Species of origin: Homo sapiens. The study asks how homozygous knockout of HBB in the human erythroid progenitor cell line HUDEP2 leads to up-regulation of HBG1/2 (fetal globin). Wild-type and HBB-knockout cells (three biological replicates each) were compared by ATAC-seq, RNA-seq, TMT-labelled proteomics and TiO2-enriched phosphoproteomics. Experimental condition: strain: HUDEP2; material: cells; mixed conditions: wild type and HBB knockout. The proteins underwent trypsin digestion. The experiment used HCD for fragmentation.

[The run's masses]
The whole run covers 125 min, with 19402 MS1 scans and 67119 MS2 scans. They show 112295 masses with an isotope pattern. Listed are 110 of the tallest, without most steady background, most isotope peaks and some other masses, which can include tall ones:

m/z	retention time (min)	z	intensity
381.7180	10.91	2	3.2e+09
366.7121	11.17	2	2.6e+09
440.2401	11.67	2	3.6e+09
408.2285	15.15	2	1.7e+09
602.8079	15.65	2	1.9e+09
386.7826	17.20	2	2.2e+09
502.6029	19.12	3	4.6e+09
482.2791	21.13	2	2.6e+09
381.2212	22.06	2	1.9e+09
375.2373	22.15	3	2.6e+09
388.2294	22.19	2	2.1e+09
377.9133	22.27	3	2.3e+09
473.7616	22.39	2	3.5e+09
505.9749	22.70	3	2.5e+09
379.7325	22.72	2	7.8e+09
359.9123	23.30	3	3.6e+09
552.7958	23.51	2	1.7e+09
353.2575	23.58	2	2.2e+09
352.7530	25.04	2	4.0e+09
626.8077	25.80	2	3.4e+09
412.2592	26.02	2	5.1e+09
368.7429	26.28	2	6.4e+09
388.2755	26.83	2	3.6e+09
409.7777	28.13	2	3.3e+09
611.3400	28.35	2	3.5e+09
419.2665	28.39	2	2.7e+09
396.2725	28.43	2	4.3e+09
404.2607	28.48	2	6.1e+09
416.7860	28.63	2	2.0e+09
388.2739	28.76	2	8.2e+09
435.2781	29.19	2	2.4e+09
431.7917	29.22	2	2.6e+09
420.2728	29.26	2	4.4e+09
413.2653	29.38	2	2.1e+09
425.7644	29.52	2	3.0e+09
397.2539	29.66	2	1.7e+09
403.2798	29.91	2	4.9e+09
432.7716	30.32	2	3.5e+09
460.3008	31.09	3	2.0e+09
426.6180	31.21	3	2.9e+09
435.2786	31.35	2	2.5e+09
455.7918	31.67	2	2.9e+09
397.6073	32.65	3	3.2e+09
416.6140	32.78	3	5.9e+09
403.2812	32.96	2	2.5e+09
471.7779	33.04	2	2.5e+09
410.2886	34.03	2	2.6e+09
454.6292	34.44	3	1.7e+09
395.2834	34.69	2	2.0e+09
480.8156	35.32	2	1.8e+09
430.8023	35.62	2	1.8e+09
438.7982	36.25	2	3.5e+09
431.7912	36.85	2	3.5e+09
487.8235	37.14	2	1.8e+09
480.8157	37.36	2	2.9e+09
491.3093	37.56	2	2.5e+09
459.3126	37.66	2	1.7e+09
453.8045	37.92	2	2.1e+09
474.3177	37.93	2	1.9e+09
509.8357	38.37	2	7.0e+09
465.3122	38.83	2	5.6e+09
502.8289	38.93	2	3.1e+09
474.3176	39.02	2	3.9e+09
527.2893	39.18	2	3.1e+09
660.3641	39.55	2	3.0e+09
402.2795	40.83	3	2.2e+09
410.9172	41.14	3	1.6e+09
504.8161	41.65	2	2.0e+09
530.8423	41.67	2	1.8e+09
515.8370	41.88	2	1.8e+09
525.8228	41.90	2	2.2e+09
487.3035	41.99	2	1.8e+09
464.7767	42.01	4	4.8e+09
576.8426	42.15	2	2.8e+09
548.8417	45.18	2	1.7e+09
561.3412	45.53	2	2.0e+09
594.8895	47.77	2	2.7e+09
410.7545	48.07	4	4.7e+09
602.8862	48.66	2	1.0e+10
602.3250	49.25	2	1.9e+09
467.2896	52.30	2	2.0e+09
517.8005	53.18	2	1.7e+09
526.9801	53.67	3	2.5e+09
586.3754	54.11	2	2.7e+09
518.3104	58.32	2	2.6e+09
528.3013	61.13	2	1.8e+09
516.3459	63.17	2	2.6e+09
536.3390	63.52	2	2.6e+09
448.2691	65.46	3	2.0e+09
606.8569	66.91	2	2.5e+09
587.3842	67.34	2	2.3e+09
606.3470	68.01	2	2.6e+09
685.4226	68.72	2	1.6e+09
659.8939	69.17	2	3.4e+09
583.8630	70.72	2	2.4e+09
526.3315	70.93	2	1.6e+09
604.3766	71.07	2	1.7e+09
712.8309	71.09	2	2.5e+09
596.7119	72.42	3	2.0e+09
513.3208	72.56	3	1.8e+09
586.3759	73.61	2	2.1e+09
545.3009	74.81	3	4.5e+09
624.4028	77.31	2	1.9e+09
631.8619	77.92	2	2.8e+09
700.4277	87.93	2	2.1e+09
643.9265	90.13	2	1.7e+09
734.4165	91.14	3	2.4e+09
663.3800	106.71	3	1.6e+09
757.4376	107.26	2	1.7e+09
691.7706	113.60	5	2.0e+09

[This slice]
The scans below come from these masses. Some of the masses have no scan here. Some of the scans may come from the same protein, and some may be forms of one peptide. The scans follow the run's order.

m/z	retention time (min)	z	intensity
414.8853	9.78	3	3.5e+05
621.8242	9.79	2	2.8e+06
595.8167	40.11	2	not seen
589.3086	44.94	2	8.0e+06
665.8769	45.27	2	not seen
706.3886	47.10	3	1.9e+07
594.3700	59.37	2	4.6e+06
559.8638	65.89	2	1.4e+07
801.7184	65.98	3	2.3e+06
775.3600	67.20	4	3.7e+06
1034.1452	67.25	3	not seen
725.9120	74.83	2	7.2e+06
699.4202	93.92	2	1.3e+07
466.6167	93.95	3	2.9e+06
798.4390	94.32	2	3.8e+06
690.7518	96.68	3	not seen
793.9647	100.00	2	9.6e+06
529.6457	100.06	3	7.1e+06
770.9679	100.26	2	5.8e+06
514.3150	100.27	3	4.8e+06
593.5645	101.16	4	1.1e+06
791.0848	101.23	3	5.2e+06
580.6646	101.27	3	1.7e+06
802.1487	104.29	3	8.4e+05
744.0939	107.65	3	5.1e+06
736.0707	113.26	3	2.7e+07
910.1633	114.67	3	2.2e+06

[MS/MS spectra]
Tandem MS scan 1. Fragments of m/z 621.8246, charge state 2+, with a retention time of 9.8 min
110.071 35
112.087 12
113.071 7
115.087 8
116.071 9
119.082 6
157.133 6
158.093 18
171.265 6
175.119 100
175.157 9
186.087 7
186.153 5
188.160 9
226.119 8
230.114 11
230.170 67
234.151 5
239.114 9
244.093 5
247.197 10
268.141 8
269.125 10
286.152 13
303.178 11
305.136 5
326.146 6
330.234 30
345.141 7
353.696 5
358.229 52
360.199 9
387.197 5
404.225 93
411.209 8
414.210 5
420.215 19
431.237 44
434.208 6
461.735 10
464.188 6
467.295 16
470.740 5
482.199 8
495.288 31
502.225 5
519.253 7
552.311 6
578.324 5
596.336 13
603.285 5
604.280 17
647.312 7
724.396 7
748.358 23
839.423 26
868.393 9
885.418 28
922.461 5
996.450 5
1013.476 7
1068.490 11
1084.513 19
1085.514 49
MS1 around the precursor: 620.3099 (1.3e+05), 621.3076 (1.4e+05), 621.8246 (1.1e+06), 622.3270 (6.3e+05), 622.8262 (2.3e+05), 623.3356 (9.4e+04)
Annotation: imm. H = 110.07, imm. R-17 = 112.09, y1-17 = 158.09, y1 = 175.12, TQ internal = 230.11, tag ion = 230.17, HT internal = 239.11, QD internal = 244.09, y2-17 = 286.15, y2 = 303.18, a1 = 330.23, TQD internal = 345.14, b4-18(2+) = 353.70, b1 = 358.23, y3-17 = 387.20, y3 = 404.23, b5-18(2+) = 411.21, b5(2+) = 420.22, y7-18(2+) = 434.21, b6-18(2+) = 461.74, a2 = 467.30, b6(2+) = 470.74, HTQD internal = 482.20, b2 = 495.29, y4-17 = 502.23, y4 = 519.25, b3-18 = 578.32, b3 = 596.34, y5 = 647.31, b4 = 724.40, y6 = 748.36, b5 = 839.42, y7-17 = 868.39, y7 = 885.42, b6-18 = 922.46
Sequence: [TMT6plex]-QHTQDTQR (secure)

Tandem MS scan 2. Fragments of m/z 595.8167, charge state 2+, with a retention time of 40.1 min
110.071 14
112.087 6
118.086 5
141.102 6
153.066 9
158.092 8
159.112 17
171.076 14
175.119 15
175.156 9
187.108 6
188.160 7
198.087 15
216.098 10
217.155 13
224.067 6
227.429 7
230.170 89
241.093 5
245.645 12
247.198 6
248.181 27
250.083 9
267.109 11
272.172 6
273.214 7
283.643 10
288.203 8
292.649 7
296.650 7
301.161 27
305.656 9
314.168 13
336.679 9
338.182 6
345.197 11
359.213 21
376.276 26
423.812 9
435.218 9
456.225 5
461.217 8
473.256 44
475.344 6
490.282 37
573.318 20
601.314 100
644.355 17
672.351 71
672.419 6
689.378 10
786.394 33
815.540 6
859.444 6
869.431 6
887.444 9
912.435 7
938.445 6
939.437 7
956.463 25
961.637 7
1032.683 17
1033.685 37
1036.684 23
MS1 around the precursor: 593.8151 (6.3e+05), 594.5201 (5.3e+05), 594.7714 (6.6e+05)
Annotation: y1 = 118.09, y2 = 217.16, tag ion = 230.17, b1 = 359.21, b2-17 = 456.23, b2 = 473.26, a3 = 573.32, b3 = 601.31, a4 = 644.36, b4 = 672.35, b5 = 786.39, a6 = 859.44, b6-18 = 869.43, b6 = 887.44, b7-18 = 956.46
Sequence: [TMT6plex]-ENQANTSVV (secure)

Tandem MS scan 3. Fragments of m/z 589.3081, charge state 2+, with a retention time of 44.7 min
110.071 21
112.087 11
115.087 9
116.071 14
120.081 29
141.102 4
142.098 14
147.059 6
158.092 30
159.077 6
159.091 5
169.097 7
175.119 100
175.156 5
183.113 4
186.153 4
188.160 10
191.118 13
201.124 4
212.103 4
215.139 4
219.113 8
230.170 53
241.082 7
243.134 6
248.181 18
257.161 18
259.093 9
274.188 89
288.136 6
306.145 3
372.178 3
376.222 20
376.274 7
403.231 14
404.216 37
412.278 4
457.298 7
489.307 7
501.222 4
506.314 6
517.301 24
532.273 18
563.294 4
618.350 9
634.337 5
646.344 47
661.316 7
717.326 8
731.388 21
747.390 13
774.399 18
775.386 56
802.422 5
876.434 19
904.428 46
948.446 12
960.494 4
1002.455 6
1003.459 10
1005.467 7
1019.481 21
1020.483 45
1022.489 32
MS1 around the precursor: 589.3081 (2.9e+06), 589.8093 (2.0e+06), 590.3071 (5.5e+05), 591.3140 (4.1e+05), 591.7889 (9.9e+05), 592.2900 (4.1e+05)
Annotation: imm. R-17 = 112.09, y1-17 = 158.09, y1 = 175.12, LE-28 internal = 215.14, tag ion = 230.17, EE-18 internal = 241.08, LE internal = 243.13, y2-17 = 257.16, EE internal = 259.09, y2 = 274.19, LEE internal = 372.18, a1 = 376.22, y3 = 403.23, b1 = 404.22, a2 = 489.31, LEEE internal = 501.22, b2 = 517.30, y4 = 532.27, a3 = 618.35, b3 = 646.34, y5 = 661.32, a4 = 747.39, y6 = 774.40, b4 = 775.39, a5 = 876.43, b5 = 904.43
Sequence: [+229.1629]-C[+71.0371]LEEEVR (probable)

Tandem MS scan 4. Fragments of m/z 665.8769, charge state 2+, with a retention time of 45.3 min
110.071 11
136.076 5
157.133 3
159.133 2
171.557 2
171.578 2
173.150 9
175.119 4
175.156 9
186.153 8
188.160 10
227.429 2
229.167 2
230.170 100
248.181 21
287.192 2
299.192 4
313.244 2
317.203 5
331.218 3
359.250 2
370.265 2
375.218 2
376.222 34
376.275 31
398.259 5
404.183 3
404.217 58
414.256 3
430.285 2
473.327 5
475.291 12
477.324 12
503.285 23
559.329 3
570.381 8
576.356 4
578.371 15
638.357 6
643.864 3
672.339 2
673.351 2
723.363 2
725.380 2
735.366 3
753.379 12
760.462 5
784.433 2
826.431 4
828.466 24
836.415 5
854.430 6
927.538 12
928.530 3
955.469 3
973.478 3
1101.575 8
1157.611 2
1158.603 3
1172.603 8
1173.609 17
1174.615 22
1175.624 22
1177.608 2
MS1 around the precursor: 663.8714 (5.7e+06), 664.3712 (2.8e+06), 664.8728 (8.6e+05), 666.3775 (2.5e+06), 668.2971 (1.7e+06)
Annotation: imm. Y = 136.08, tag ion = 230.17, y1-17 = 359.25, a1 = 376.22, y1 = 376.28, b1 = 404.22, a2 = 475.29, y2 = 477.32, b2 = 503.29, y3 = 578.37, a3 = 638.36, b4-18 = 735.37, b4 = 753.38, a5 = 826.43, y5 = 828.47, b5-18 = 836.42, b5 = 854.43, y6 = 927.54, b6 = 955.47
Sequence: [+229.1629]-C[+71.0371]VYSTTK[+229.1629] (probable)

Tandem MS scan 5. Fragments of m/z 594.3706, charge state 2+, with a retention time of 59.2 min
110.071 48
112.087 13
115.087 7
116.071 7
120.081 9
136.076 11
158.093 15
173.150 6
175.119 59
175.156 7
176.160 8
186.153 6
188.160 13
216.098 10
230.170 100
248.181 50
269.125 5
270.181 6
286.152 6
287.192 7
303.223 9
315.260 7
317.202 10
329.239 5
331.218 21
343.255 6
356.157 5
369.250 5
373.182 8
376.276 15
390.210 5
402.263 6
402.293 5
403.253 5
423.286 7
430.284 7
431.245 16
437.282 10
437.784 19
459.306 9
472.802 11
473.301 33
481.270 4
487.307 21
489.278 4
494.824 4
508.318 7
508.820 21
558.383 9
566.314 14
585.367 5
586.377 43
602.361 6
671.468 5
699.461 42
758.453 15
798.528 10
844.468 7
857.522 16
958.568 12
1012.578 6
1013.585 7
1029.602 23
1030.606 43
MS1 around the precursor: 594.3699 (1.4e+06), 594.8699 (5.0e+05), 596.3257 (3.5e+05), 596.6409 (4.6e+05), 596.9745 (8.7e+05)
Annotation: imm. R-17 = 112.09, y1-17 = 158.09, y1 = 175.12, tag ion = 230.17, GVL internal = 270.18, y2-17 = 286.15, a1 = 303.22, b1 = 331.22, VGVL internal = 369.25, y3-17 = 373.18, y3 = 390.21, a2 = 402.29, b2 = 430.28, b3 = 487.31, y4 = 489.28, a4 = 558.38, p-18(2+) = 585.37, b4 = 586.38, y5 = 602.36, a5 = 671.47, b5 = 699.46, y7 = 758.45, b6 = 798.53, y8 = 857.52
Sequence: [TMT6plex]-TVGVLVSQR (secure)

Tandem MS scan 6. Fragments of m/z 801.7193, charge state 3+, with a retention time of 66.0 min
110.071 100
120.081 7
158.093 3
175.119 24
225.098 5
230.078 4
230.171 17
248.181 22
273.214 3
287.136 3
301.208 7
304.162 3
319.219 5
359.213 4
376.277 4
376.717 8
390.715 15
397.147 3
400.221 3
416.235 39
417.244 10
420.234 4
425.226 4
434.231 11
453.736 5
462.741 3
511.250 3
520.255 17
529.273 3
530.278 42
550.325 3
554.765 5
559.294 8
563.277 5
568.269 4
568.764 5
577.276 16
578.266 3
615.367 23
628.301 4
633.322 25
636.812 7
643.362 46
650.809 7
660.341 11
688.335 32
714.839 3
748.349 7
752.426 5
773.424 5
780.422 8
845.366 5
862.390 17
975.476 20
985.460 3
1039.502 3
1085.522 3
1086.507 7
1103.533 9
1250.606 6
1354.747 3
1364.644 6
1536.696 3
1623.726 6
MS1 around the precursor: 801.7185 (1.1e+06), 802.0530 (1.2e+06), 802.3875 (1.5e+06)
Annotation: imm. H = 110.07, imm. F = 120.08, y1-17 = 158.09, y1 = 175.12, HS internal = 225.10, N[Deamidated]N internal = 230.08, tag ion = 230.17, a1 = 273.21, y2-17 = 287.14, b1 = 301.21, y2 = 304.16, b5(2+) = 390.72, HSGD internal = 397.15, y3-17 = 400.22, b2 = 416.24, y3 = 417.24, b6-18(2+) = 425.23, b6(2+) = 434.23, b7-18(2+) = 453.74, b7(2+) = 462.74, b8-18(2+) = 511.25, b8(2+) = 520.26, b3 = 530.28, b9-18(2+) = 568.27, b9-17(2+) = 568.76, b9(2+) = 577.28, a4 = 615.37, y5 = 633.32, b4 = 643.36, b10(2+) = 650.81, b11(2+) = 714.84, y6 = 748.35, a5 = 752.43, b5 = 780.42, y7-17 = 845.37, y7 = 862.39, y8 = 975.48, y17-18(2+) = 985.46, b8 = 1039.50, y9-18 = 1085.52, y9-17 = 1086.51, y9 = 1103.53, y10 = 1250.61, y11 = 1364.64, y13 = 1536.70, y14 = 1623.73
Sequence: [TMT6plex]-AN[Deamidated]NLHSGDNFQLNDSEIER (secure)

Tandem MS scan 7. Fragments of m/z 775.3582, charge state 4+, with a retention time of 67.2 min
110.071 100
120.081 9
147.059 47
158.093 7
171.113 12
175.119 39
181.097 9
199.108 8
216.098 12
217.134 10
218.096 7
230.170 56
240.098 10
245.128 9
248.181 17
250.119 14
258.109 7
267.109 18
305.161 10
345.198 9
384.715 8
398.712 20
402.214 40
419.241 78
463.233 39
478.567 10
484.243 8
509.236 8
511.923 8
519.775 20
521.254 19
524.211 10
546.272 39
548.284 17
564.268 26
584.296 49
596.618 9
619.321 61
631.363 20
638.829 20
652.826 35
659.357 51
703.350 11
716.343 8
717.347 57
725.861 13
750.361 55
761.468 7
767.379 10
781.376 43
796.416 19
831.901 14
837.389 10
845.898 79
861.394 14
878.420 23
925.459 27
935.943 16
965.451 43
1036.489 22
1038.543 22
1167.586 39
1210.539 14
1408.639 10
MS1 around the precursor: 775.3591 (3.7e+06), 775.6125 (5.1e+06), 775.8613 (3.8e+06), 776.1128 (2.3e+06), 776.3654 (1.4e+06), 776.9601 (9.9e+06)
Annotation: imm. H = 110.07, imm. F = 120.08, y1-17 = 158.09, PT-28 internal = 171.11, y1 = 175.12, PT-18 internal = 181.10, PT internal = 199.11, SQ internal = 216.10, PF-28 internal = 217.13, tag ion = 230.17, EQ-18 internal = 240.10, PF internal = 245.13, EQ internal = 258.11, HE internal = 267.11, y2-17 = 305.16, b1 = 345.20, b5(2+) = 398.71, y3-17 = 402.21, y3 = 419.24, b6(2+) = 463.23, b10(3+) = 478.57, HELE internal = 509.24, b7(2+) = 519.78, b11(3+) = 521.25, EHEQ internal = 524.21, b3 = 546.27, y4 = 548.28, b12(3+) = 564.27, b8(2+) = 584.30, b13(3+) = 596.62, y5 = 619.32, a4 = 631.36, b9(2+) = 652.83, b4 = 659.36, b10(2+) = 717.35, y6 = 750.36, b11(2+) = 781.38, b5 = 796.42, b12-17(2+) = 837.39, b12(2+) = 845.90, y7-17 = 861.39, y7 = 878.42, b6 = 925.46, b14-18(2+) = 935.94, y8 = 965.45, y9 = 1036.49, b7 = 1038.54, b8 = 1167.59, y10 = 1210.54, y12 = 1408.64
Sequence: [+229.1629]-DSNIHELEHEQEPTC[+71.0371]ASQMAEPFR (probable)

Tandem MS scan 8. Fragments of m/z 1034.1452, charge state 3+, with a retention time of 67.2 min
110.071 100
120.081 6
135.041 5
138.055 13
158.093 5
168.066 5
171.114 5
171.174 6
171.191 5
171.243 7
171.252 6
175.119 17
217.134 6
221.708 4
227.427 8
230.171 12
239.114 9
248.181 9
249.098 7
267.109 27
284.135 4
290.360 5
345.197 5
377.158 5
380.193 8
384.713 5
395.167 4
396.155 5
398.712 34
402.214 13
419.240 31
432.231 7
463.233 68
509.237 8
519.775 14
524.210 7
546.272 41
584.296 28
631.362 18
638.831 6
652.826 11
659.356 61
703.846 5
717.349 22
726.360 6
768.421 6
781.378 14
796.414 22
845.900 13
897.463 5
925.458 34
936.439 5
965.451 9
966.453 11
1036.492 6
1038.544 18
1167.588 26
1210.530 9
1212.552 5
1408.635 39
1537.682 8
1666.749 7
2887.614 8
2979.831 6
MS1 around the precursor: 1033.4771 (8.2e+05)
Annotation: imm. H = 110.07, imm. F = 120.08, y1-17 = 158.09, y1 = 175.12, tag ion = 230.17, HE-28 internal = 239.11, HE-18 internal = 249.10, HE internal = 267.11, b1 = 345.20, HEQ-18 internal = 377.16, IHE internal = 380.19, HEQ internal = 395.17, EHE internal = 396.16, b5(2+) = 398.71, y3-17 = 402.21, y3 = 419.24, b2 = 432.23, b6(2+) = 463.23, HELE internal = 509.24, b7(2+) = 519.78, EHEQ internal = 524.21, b3 = 546.27, b8(2+) = 584.30, a4 = 631.36, b9(2+) = 652.83, b4 = 659.36, b10(2+) = 717.35, a5 = 768.42, b11(2+) = 781.38, b5 = 796.41, b12(2+) = 845.90, a6 = 897.46, b6 = 925.46, b14-17(2+) = 936.44, y8 = 965.45, y8 M+1 = 966.45, y9 = 1036.49, b7 = 1038.54, b8 = 1167.59, y10 = 1210.53, y12 = 1408.64, y13 = 1537.68
Sequence: [+229.1629]-DSNIHELEHEQEPTC[+71.0371]ASQMAEPFR with an M+2 precursor (probable)

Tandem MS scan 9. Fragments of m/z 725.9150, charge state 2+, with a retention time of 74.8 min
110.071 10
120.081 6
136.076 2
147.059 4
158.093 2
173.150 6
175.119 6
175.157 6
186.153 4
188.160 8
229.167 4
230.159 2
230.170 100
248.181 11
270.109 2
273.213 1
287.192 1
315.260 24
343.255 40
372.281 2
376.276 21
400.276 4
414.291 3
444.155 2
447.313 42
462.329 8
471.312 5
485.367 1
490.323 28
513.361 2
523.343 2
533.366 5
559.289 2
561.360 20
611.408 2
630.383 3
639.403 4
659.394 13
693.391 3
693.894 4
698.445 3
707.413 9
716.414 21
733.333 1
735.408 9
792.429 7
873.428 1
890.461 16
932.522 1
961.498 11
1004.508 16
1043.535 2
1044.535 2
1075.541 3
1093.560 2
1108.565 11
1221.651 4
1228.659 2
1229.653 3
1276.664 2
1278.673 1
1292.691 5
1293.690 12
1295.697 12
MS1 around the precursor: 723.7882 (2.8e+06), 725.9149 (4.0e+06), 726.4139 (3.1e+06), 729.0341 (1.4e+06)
Annotation: imm. F = 120.08, tag ion = 230.17, GPD internal = 270.11, a1 = 315.26, b1 = 343.26, y1 = 376.28, C[+71.0371]GPD internal = 444.16, y2 = 447.31, a2 = 462.33, b2 = 490.32, a3 = 533.37, b3 = 561.36, y4 = 659.39, a4 = 707.41, y5 = 716.41, b4 = 735.41, b5 = 792.43, y6-17 = 873.43, y6 = 890.46, y7 = 961.50, b7 = 1004.51, b8 = 1075.54, y8 = 1108.57
Sequence: [+229.1629]-LFAC[+71.0371]GPDAK[+229.1629] (probable)

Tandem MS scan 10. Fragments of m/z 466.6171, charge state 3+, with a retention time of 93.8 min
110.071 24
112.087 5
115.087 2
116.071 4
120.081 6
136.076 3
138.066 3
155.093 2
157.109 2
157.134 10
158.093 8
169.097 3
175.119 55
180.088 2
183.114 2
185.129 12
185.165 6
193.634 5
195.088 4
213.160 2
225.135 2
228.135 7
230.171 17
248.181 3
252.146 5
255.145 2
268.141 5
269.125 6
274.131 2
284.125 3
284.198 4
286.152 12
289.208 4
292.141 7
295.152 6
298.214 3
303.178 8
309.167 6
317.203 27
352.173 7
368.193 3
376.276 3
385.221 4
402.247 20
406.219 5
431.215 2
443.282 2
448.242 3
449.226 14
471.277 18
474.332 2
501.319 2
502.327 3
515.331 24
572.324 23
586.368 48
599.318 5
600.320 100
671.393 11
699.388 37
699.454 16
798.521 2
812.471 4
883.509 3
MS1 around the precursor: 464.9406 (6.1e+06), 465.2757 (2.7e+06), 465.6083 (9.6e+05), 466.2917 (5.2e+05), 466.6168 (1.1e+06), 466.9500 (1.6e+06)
Annotation: imm. R-17 = 112.09, y1-18 = 157.11, LA-28 internal = 157.13, y1-17 = 158.09, y1 = 175.12, LA internal = 185.13, VL-28 internal = 185.17, VL internal = 213.16, VQ internal = 228.14, tag ion = 230.17, PGE internal = 284.13, VLA internal = 284.20, y2-17 = 286.15, a1 = 289.21, LAL internal = 298.21, y2 = 303.18, b1 = 317.20, y3-17 = 385.22, y3 = 402.25, a3 = 443.28, b3 = 471.28, y4 = 515.33, a4 = 572.32, y5 = 586.37, b4 = 600.32, a5 = 671.39, b5 = 699.39, y6 = 699.45, y7 = 798.52, b6 = 812.47, b7 = 883.51
Sequence: [TMT6plex]-SPGEVLALVQR (secure)

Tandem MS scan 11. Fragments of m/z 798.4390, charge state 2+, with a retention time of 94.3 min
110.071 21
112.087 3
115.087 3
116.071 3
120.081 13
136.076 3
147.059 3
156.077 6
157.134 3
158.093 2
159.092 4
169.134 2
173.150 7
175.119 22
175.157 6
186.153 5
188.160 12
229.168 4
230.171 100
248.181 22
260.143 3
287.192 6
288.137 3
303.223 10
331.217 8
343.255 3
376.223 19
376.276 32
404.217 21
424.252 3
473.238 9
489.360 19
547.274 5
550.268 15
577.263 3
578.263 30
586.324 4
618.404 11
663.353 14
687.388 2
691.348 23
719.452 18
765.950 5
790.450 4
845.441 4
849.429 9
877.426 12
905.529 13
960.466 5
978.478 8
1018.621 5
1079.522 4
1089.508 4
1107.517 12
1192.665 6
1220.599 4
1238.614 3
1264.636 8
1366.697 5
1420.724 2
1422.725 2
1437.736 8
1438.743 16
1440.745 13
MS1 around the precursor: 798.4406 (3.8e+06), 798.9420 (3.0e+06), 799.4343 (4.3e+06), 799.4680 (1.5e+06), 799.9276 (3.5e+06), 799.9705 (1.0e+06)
Annotation: imm. W = 159.09, tag ion = 230.17, C[+71.0371]L-28 internal = 260.14, C[+71.0371]L internal = 288.14, a1 = 376.22, y1 = 376.28, b1 = 404.22, y2 = 489.36, a2 = 550.27, b2 = 578.26, y3 = 618.40, a3 = 663.35, b3 = 691.35, y4 = 719.45, a4 = 849.43, b4 = 877.43, y5 = 905.53, b5-18 = 960.47, b5 = 978.48, y6 = 1018.62, a6 = 1079.52, b6-18 = 1089.51, b6 = 1107.52, y7 = 1192.67, b7 = 1220.60
Sequence: [+229.1629]-C[+71.0371]C[+71.0371]LWTELK[+229.1629] (probable)

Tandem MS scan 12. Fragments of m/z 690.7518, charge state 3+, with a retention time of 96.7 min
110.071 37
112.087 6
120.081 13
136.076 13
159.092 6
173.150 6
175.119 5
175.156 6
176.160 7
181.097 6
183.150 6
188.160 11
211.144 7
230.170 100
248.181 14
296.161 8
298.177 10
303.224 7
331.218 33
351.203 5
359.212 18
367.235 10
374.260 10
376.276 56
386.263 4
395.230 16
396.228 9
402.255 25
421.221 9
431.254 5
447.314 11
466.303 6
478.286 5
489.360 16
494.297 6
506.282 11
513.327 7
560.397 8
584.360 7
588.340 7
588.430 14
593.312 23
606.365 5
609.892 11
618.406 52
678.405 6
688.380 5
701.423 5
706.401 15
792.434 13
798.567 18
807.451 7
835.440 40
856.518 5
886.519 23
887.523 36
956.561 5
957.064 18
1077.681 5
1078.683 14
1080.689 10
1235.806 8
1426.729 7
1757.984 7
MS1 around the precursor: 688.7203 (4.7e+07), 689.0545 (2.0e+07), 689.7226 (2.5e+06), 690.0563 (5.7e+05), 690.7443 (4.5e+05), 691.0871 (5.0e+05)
Annotation: imm. R-17 = 112.09, imm. F = 120.08, tag ion = 230.17, a1 = 331.22, b1 = 359.21, y1 = 376.28, a2 = 478.29, y2 = 489.36, b2 = 506.28, y3 = 588.43, b3 = 593.31, y9-17(2+) = 609.89, y9(2+) = 618.41, a4 = 678.41, b4 = 706.40, y5 = 798.57, a5 = 807.45, b5 = 835.44, y13(2+) = 856.52, y9 = 1235.81
Sequence: [TMT6plex]-EFSLEPPSRPLVLK[TMT6plex] (secure)

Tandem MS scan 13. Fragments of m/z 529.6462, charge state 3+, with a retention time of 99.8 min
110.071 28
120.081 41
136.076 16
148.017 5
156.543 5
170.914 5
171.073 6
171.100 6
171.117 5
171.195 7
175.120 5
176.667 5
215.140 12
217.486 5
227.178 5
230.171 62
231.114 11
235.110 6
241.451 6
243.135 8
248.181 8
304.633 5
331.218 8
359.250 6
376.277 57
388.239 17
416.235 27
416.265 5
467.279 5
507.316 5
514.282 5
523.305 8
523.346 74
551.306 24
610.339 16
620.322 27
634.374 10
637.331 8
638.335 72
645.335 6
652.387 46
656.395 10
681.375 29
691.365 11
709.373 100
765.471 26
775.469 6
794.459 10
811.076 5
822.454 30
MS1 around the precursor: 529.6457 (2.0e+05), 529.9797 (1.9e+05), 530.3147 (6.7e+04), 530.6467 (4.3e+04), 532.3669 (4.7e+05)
Annotation: imm. F = 120.08, imm. Y = 136.08, LE-28 internal = 215.14, IL internal = 227.18, tag ion = 230.17, LE internal = 243.14, b1 = 331.22, y1-17 = 359.25, y1 = 376.28, b2 = 388.24, a3 = 523.31, y2 = 523.35, b3 = 551.31, a4 = 610.34, b4-18 = 620.32, y3-18 = 634.37, b4 = 638.34, y3 = 652.39, a5 = 681.38, b5-18 = 691.37, b5 = 709.37, y4 = 765.47, a6 = 794.46, b6 = 822.45
Sequence: [TMT6plex]-TGYSAILEFK[TMT6plex] (secure)

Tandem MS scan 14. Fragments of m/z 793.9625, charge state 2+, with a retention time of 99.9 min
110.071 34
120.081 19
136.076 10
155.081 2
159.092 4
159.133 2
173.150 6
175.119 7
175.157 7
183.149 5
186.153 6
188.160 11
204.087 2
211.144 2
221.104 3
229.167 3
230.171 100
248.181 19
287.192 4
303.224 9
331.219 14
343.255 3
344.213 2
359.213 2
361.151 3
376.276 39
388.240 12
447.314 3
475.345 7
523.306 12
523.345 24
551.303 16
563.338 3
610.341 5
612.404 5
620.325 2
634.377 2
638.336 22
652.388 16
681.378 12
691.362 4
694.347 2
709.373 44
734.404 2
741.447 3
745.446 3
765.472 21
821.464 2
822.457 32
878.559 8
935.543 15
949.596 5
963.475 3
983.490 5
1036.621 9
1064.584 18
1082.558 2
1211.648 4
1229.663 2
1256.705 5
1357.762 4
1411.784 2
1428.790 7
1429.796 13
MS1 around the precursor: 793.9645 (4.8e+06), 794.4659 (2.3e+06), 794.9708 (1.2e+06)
Same neutral mass as scan 13, in a different charge state and at about the same time. The peaks in common include scan 13's b3, b4, b5, b6, y1, y2, y3 and y4.
Annotation: imm. F = 120.08, imm. Y = 136.08, tag ion = 230.17, a1 = 303.22, b1 = 331.22, y1 = 376.28, b2 = 388.24, a3 = 523.31, y2 = 523.35, b3 = 551.30, a4 = 610.34, b4-18 = 620.33, y3-18 = 634.38, b4 = 638.34, y3 = 652.39, a5 = 681.38, b5-18 = 691.36, b5 = 709.37, y4 = 765.47, b6 = 822.46, y5 = 878.56, b7 = 935.54, y6 = 949.60, y7 = 1036.62, b8 = 1064.58, b9 = 1211.65, y9 = 1256.71
Sequence: [TMT6plex]-TGYSAILEFK[TMT6plex] (secure)

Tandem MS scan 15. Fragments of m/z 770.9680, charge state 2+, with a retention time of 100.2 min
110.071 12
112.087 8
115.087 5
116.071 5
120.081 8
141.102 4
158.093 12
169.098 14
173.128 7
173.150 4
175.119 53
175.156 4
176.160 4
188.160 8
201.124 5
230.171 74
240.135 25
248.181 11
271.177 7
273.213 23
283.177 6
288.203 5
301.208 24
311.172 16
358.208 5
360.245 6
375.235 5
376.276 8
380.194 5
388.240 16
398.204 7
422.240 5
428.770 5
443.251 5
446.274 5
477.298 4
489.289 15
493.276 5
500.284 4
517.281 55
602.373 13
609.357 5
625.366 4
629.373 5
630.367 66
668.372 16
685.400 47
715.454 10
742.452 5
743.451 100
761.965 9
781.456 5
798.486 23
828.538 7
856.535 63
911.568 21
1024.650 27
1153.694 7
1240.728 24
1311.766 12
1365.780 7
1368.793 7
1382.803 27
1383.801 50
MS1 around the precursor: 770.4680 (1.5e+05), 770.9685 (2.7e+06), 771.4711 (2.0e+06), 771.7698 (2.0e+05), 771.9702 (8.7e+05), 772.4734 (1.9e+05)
Annotation: imm. R-17 = 112.09, PA-28 internal = 141.10, y1-17 = 158.09, PA internal = 169.10, SL-28 internal = 173.13, y1 = 175.12, SL internal = 201.12, tag ion = 230.17, PAA internal = 240.14, y2-17 = 271.18, a1 = 273.21, y2 = 288.20, b1 = 301.21, PAAA internal = 311.17, y3-17 = 358.21, a2 = 360.25, y3 = 375.24, b2 = 388.24, PAAAS internal = 398.20, SELL internal = 443.25, y4 = 446.27, a3 = 489.29, y5-17 = 500.28, b3 = 517.28, a4 = 602.37, b4 = 630.37, y7-17 = 668.37, y7 = 685.40, a5 = 715.45, b5 = 743.45, p-18(2+) = 761.97, y8-17 = 781.46, y8 = 798.49, a6 = 828.54, b6 = 856.54, y9 = 911.57, y10 = 1024.65, y11 = 1153.69, y12 = 1240.73
Sequence: [TMT6plex]-ASELLLPAAASLR (secure)

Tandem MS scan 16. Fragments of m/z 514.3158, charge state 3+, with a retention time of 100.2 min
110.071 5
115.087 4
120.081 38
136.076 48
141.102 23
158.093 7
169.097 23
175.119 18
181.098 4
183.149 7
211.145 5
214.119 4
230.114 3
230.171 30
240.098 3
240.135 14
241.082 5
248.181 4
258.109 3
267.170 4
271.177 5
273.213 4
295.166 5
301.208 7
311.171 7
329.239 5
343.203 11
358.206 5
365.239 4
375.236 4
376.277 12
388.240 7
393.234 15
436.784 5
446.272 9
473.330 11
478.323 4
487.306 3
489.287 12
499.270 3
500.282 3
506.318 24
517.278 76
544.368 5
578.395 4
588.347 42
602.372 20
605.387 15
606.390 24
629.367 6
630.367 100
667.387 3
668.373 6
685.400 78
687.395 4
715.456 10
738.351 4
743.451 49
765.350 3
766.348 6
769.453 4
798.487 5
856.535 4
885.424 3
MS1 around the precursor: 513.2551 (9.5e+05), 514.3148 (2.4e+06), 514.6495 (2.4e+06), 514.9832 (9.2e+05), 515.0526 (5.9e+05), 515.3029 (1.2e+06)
Same neutral mass as scan 15, at another charge and at about the same time. Recurring here: that scan's b4, b5, b6, y1, y3, y4, y7 and y8.
Annotation: PA-28 internal = 141.10, y1-17 = 158.09, PA internal = 169.10, y1 = 175.12, LP-28 internal = 183.15, LP internal = 211.15, AAA internal = 214.12, AAS internal = 230.11, tag ion = 230.17, PAA internal = 240.14, y2-17 = 271.18, a1 = 273.21, b1 = 301.21, PAAA internal = 311.17, y7(2+) = 343.20, y3-17 = 358.21, y3 = 375.24, b2 = 388.24, y4 = 446.27, a3 = 489.29, b3-18 = 499.27, y5-17 = 500.28, b3 = 517.28, y6 = 588.35, a4 = 602.37, b4 = 630.37, y7-18 = 667.39, y7-17 = 668.37, y7 = 685.40, a5 = 715.46, b5 = 743.45, y8 = 798.49, b6 = 856.54
Sequence: [TMT6plex]-ASELLLPAAASLR (secure)

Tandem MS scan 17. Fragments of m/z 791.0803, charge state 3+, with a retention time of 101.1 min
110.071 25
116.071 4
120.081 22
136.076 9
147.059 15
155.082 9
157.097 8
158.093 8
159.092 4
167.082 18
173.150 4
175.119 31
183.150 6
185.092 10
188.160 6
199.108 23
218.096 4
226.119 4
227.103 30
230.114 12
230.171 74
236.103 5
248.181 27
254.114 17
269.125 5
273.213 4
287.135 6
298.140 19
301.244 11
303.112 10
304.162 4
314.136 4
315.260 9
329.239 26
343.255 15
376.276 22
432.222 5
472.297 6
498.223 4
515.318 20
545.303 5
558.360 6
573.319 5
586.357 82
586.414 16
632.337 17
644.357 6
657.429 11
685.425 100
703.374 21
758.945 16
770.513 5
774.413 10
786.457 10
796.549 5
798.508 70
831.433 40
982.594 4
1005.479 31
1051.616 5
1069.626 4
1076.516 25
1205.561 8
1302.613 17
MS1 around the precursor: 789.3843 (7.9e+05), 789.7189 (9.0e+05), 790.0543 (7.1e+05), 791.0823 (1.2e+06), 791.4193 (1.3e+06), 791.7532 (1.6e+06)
Annotation: PS-28 internal = 157.10, y1-17 = 158.09, imm. W = 159.09, PS-18 internal = 167.08, y1 = 175.12, PS internal = 185.09, PE-28 internal = 199.11, PE internal = 227.10, AAS internal = 230.11, tag ion = 230.17, y2-17 = 287.14, PEA internal = 298.14, a1 = 301.24, AC[+71.0371]G internal = 303.11, y2 = 304.16, SPE internal = 314.14, b1 = 329.24, y3 = 432.22, PSSPE internal = 498.22, b2 = 515.32, y4 = 545.30, a3 = 558.36, b3 = 586.36, y5 = 632.34, a4 = 657.43, b4 = 685.43, y6 = 703.37, a5 = 770.51, y7 = 774.41, b5 = 798.51, y8 = 831.43, b7 = 982.59, y9 = 1005.48, b8-18 = 1051.62, b8 = 1069.63, y10 = 1076.52, y11 = 1205.56, y12 = 1302.61
Sequence: [+229.1629]-VWAVLPSSPEAC[+71.0371]GAASLQER (probable)

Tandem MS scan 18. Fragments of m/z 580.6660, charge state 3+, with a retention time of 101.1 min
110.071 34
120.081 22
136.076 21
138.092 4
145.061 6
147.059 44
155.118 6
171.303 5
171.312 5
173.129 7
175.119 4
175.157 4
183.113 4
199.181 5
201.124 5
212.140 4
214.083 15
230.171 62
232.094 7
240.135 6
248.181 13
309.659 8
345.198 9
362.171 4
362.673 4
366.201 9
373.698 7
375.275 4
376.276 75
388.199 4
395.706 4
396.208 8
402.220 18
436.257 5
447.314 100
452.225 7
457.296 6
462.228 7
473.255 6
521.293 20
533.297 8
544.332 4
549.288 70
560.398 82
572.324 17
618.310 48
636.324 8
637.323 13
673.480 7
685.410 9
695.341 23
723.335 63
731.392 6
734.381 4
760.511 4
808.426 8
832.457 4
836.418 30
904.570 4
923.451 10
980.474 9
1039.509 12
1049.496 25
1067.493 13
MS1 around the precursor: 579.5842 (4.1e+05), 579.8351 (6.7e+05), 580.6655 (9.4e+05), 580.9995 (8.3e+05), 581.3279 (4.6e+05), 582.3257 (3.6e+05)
Annotation: imm. F = 120.08, SG internal = 145.06, LS-28 internal = 173.13, LS-18 internal = 183.11, LS internal = 201.12, SGS-18 internal = 214.08, tag ion = 230.17, SGS internal = 232.09, b1 = 345.20, y1 = 376.28, b2 = 402.22, y2 = 447.31, a3 = 521.29, b3 = 549.29, y3 = 560.40, y4 = 673.48, a4 = 695.34, b4 = 723.34, y5 = 760.51, a5 = 808.43, b5 = 836.42, y7 = 904.57, b6 = 923.45, b7 = 980.47, b8-18 = 1049.50
Sequence: [+229.1629]-DGFC[+71.0371]LSGSILAK[+229.1629] (probable)

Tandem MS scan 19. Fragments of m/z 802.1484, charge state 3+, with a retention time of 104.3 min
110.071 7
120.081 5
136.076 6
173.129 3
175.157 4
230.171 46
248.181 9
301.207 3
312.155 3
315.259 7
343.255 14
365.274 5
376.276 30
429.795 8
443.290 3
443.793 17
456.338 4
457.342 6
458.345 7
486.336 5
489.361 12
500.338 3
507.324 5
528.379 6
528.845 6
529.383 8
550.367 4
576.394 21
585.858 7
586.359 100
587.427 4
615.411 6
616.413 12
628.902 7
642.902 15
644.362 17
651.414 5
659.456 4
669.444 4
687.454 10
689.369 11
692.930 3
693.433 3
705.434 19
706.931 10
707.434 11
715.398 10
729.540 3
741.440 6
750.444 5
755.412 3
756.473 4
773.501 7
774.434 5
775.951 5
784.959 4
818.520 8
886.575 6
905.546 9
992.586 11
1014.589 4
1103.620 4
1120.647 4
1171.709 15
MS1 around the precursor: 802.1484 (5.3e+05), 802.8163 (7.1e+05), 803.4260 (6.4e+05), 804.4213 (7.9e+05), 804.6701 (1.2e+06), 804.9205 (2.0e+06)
Annotation: tag ion = 230.17, y1 = 376.28, b4(2+) = 443.79, y2 = 489.36, b5(2+) = 500.34, b6(2+) = 528.85, y3 = 576.39, b7(2+) = 586.36, b1 = 587.43, b8(2+) = 642.90, y4 = 705.43, b9(2+) = 706.93, b9(2+) M+1 = 707.43, a3 = 729.54, b10-18(2+) = 741.44, b10(2+) = 750.44, b11-18(2+) = 784.96, y5 = 818.52, b4 = 886.58, y6 = 905.55, y7 = 992.59, y8-17 = 1103.62, y8 = 1120.65, b7 = 1171.71
Sequence: [TMT6plex]-K[TMT6plex]GIELGDIQSSIESIK[TMT6plex] (secure)

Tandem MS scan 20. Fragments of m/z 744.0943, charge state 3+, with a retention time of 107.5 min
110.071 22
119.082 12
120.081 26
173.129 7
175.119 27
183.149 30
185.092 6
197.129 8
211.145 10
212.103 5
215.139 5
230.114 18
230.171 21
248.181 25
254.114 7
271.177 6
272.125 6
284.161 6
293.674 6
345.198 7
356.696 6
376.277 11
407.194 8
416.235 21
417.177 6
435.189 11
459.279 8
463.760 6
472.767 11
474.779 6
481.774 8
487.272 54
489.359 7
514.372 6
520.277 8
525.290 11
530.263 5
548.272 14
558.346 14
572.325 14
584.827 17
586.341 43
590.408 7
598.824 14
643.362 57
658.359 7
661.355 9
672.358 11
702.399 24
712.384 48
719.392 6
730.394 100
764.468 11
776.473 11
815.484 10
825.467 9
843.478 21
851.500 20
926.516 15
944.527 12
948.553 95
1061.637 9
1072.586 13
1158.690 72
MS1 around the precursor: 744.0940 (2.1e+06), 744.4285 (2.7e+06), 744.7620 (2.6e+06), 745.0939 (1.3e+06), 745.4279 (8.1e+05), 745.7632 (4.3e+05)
Annotation: y1 = 175.12, PL-28 internal = 183.15, PS internal = 185.09, IT-18 internal = 197.13, PL internal = 211.15, TQ-18 internal = 212.10, IT internal = 215.14, TQ internal = 230.11, tag ion = 230.17, PSS-18 internal = 254.11, y2-17 = 271.18, PSS internal = 272.13, b2 = 416.24, PSSY internal = 435.19, a3 = 459.28, y8(2+) = 474.78, b3 = 487.27, y4 = 514.37, PSSYL internal = 548.27, a4 = 558.35, b4 = 586.34, b5 = 643.36, PSSYLI internal = 661.36, a6 = 702.40, b6-18 = 712.38, b6 = 730.39, y6 = 764.47, a7 = 815.48, b7-18 = 825.47, b7 = 843.48, y7 = 851.50, b8-18 = 926.52, b8 = 944.53, y8 = 948.55, y9 = 1061.64, b9 = 1072.59, y10 = 1158.69
Sequence: [TMT6plex]-GEAVGSITQPLPSSYLIIR (secure)

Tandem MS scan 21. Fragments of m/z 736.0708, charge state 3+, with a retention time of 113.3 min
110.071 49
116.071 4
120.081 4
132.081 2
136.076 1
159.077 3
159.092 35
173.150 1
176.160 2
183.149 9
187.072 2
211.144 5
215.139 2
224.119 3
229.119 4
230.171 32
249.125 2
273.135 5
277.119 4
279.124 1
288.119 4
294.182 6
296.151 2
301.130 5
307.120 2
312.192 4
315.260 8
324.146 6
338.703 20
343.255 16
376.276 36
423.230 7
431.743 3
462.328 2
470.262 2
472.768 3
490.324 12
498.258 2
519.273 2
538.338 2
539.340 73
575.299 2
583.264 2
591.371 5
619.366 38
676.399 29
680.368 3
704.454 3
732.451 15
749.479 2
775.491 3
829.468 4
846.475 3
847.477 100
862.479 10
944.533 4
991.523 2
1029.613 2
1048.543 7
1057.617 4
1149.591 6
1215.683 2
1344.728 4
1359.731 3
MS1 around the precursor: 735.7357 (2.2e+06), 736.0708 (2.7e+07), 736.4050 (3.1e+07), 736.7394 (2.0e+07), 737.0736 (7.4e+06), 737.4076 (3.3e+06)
Annotation: imm. H = 110.07, imm. F = 120.08, imm. Y = 136.08, TG internal = 159.08, imm. W = 159.09, PL-28 internal = 183.15, GE internal = 187.07, PL internal = 211.14, LT internal = 215.14, LD internal = 229.12, tag ion = 230.17, FE-28 internal = 249.13, HY-28 internal = 273.14, FE internal = 277.12, TGE internal = 288.12, PLT-18 internal = 294.18, WH-28 internal = 296.15, HY internal = 301.13, PLT internal = 312.19, a1 = 315.26, WH internal = 324.15, y3(2+) = 338.70, b1 = 343.26, y1 = 376.28, y4-17(2+) = 423.23, y4(2+) = 431.74, a2 = 462.33, b2 = 490.32, PLTGE internal = 498.26, y2 = 539.34, y7(2+) = 575.30, a3 = 591.37, b3 = 619.37, y3 = 676.40, y9(2+) = 680.37, a4 = 704.45, b4 = 732.45, b5-18 = 829.47, b5 = 847.48, y4 = 862.48, b6 = 944.53, y5 = 991.52, a7 = 1029.61, y6 = 1048.54, b7 = 1057.62, y7 = 1149.59, b9 = 1215.68, b10 = 1344.73, y9 = 1359.73
Sequence: [TMT6plex]-LFELDPLTGEWHYK[TMT6plex] (secure)

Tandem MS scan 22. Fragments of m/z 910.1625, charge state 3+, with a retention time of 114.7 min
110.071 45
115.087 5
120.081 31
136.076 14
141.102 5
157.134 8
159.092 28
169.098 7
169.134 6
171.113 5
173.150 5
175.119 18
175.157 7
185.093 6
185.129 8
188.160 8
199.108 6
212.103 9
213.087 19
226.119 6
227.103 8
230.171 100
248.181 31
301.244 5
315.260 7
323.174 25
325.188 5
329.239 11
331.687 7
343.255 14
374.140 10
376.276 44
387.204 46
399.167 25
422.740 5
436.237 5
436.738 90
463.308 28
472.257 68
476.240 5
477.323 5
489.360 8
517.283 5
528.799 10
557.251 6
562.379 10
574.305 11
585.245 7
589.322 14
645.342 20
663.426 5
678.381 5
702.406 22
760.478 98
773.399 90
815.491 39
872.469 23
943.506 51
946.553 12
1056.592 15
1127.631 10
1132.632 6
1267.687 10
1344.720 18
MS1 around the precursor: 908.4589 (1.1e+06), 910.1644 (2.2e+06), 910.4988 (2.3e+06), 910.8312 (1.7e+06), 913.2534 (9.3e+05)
Annotation: imm. W = 159.09, tag ion = 230.17, y1 = 376.28, PDW internal = 399.17, y2 = 463.31, b3 = 517.28, y3 = 562.38, b4 = 574.31, PDWW internal = 585.25, b5 = 645.34, y4 = 663.43, y5 = 760.48, b6 = 773.40, b7 = 872.47, b8 = 943.51, y6 = 946.55, b9 = 1056.59, b10 = 1127.63, y7 = 1132.63, b12-18 = 1267.69, y9 = 1344.72
Sequence: [TMT6plex]-ASEGAQVALAASVPDWWPTVSK[TMT6plex] (secure)

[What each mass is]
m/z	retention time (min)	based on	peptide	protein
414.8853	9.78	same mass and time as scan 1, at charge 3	[TMT6plex]-QHTQDTQR	HAUS5
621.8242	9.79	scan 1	[TMT6plex]-QHTQDTQR	HAUS5
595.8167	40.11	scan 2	[TMT6plex]-ENQANTSVV	SLC40A1
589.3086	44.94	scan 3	[+229.1629]-C[+71.0371]LEEEVR	HAUS5
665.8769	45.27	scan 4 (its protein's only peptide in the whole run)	[+229.1629]-C[+71.0371]VYSTTK[+229.1629]	BDH2 (rests on one peptide)
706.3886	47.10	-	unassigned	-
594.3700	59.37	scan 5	[TMT6plex]-TVGVLVSQR	HAUS5
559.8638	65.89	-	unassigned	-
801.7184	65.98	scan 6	[TMT6plex]-AN[Deamidated]NLHSGDNFQLNDSEIER	OSBPL8
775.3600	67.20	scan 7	[+229.1629]-DSNIHELEHEQEPTC[+71.0371]ASQMAEPFR	SLC40A1
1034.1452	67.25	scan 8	[+229.1629]-DSNIHELEHEQEPTC[+71.0371]ASQMAEPFR with an M+2 precursor	SLC40A1
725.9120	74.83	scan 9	[+229.1629]-LFAC[+71.0371]GPDAK[+229.1629]	SLC40A1
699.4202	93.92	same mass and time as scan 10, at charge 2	[TMT6plex]-SPGEVLALVQR	HAUS5
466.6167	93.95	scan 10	[TMT6plex]-SPGEVLALVQR	HAUS5
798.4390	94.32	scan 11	[+229.1629]-C[+71.0371]C[+71.0371]LWTELK[+229.1629]	HAUS5
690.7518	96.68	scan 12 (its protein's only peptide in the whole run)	[TMT6plex]-EFSLEPPSRPLVLK[TMT6plex]	LINS1 (rests on one peptide)
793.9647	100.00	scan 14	[TMT6plex]-TGYSAILEFK[TMT6plex]	OSBPL8
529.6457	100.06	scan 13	[TMT6plex]-TGYSAILEFK[TMT6plex]	OSBPL8
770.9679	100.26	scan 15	[TMT6plex]-ASELLLPAAASLR	HAUS5
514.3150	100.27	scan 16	[TMT6plex]-ASELLLPAAASLR	HAUS5
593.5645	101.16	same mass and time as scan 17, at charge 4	[+229.1629]-VWAVLPSSPEAC[+71.0371]GAASLQER	IBA57
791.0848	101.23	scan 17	[+229.1629]-VWAVLPSSPEAC[+71.0371]GAASLQER	IBA57
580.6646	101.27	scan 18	[+229.1629]-DGFC[+71.0371]LSGSILAK[+229.1629]	OSBPL8
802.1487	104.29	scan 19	[TMT6plex]-K[TMT6plex]GIELGDIQSSIESIK[TMT6plex]	OSBPL8
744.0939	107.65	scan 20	[TMT6plex]-GEAVGSITQPLPSSYLIIR	OSBPL8
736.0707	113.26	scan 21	[TMT6plex]-LFELDPLTGEWHYK[TMT6plex]	OSBPL8
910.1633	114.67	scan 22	[TMT6plex]-ASEGAQVALAASVPDWWPTVSK[TMT6plex]	IBA57

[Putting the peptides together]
- Scans 1, 3, 5, 10, 11, 15 and 16: 6 peptides of HAUS augmin-like complex subunit 5 (HAUS5, O94927). These scans cover residues 117-124, 300-308, 349-356, 417-427, 446-452 and 507-519 of its 633 residues.
- Scans 2, 7, 8 and 9: 3 peptides of Ferroportin (SLC40A1, Q9NP59). These scans cover residues 270-293, 550-558 and 563-571 of its 571 residues.
- Scans 6, 13, 14, 18, 19, 20 and 21: 6 peptides of Oxysterol-binding protein-related protein 8 (OSBPL8, Q9BZF1). These scans cover residues 228-246, 300-318, 528-539, 598-607, 731-744 and 823-838 of its 889 residues.
- Scans 17 and 22: 2 peptides of Iron-sulfur cluster assembly factor IBA57, mitochondrial (IBA57, Q5T440). These scans cover residues 159-178 and 335-356 of its 356 residues.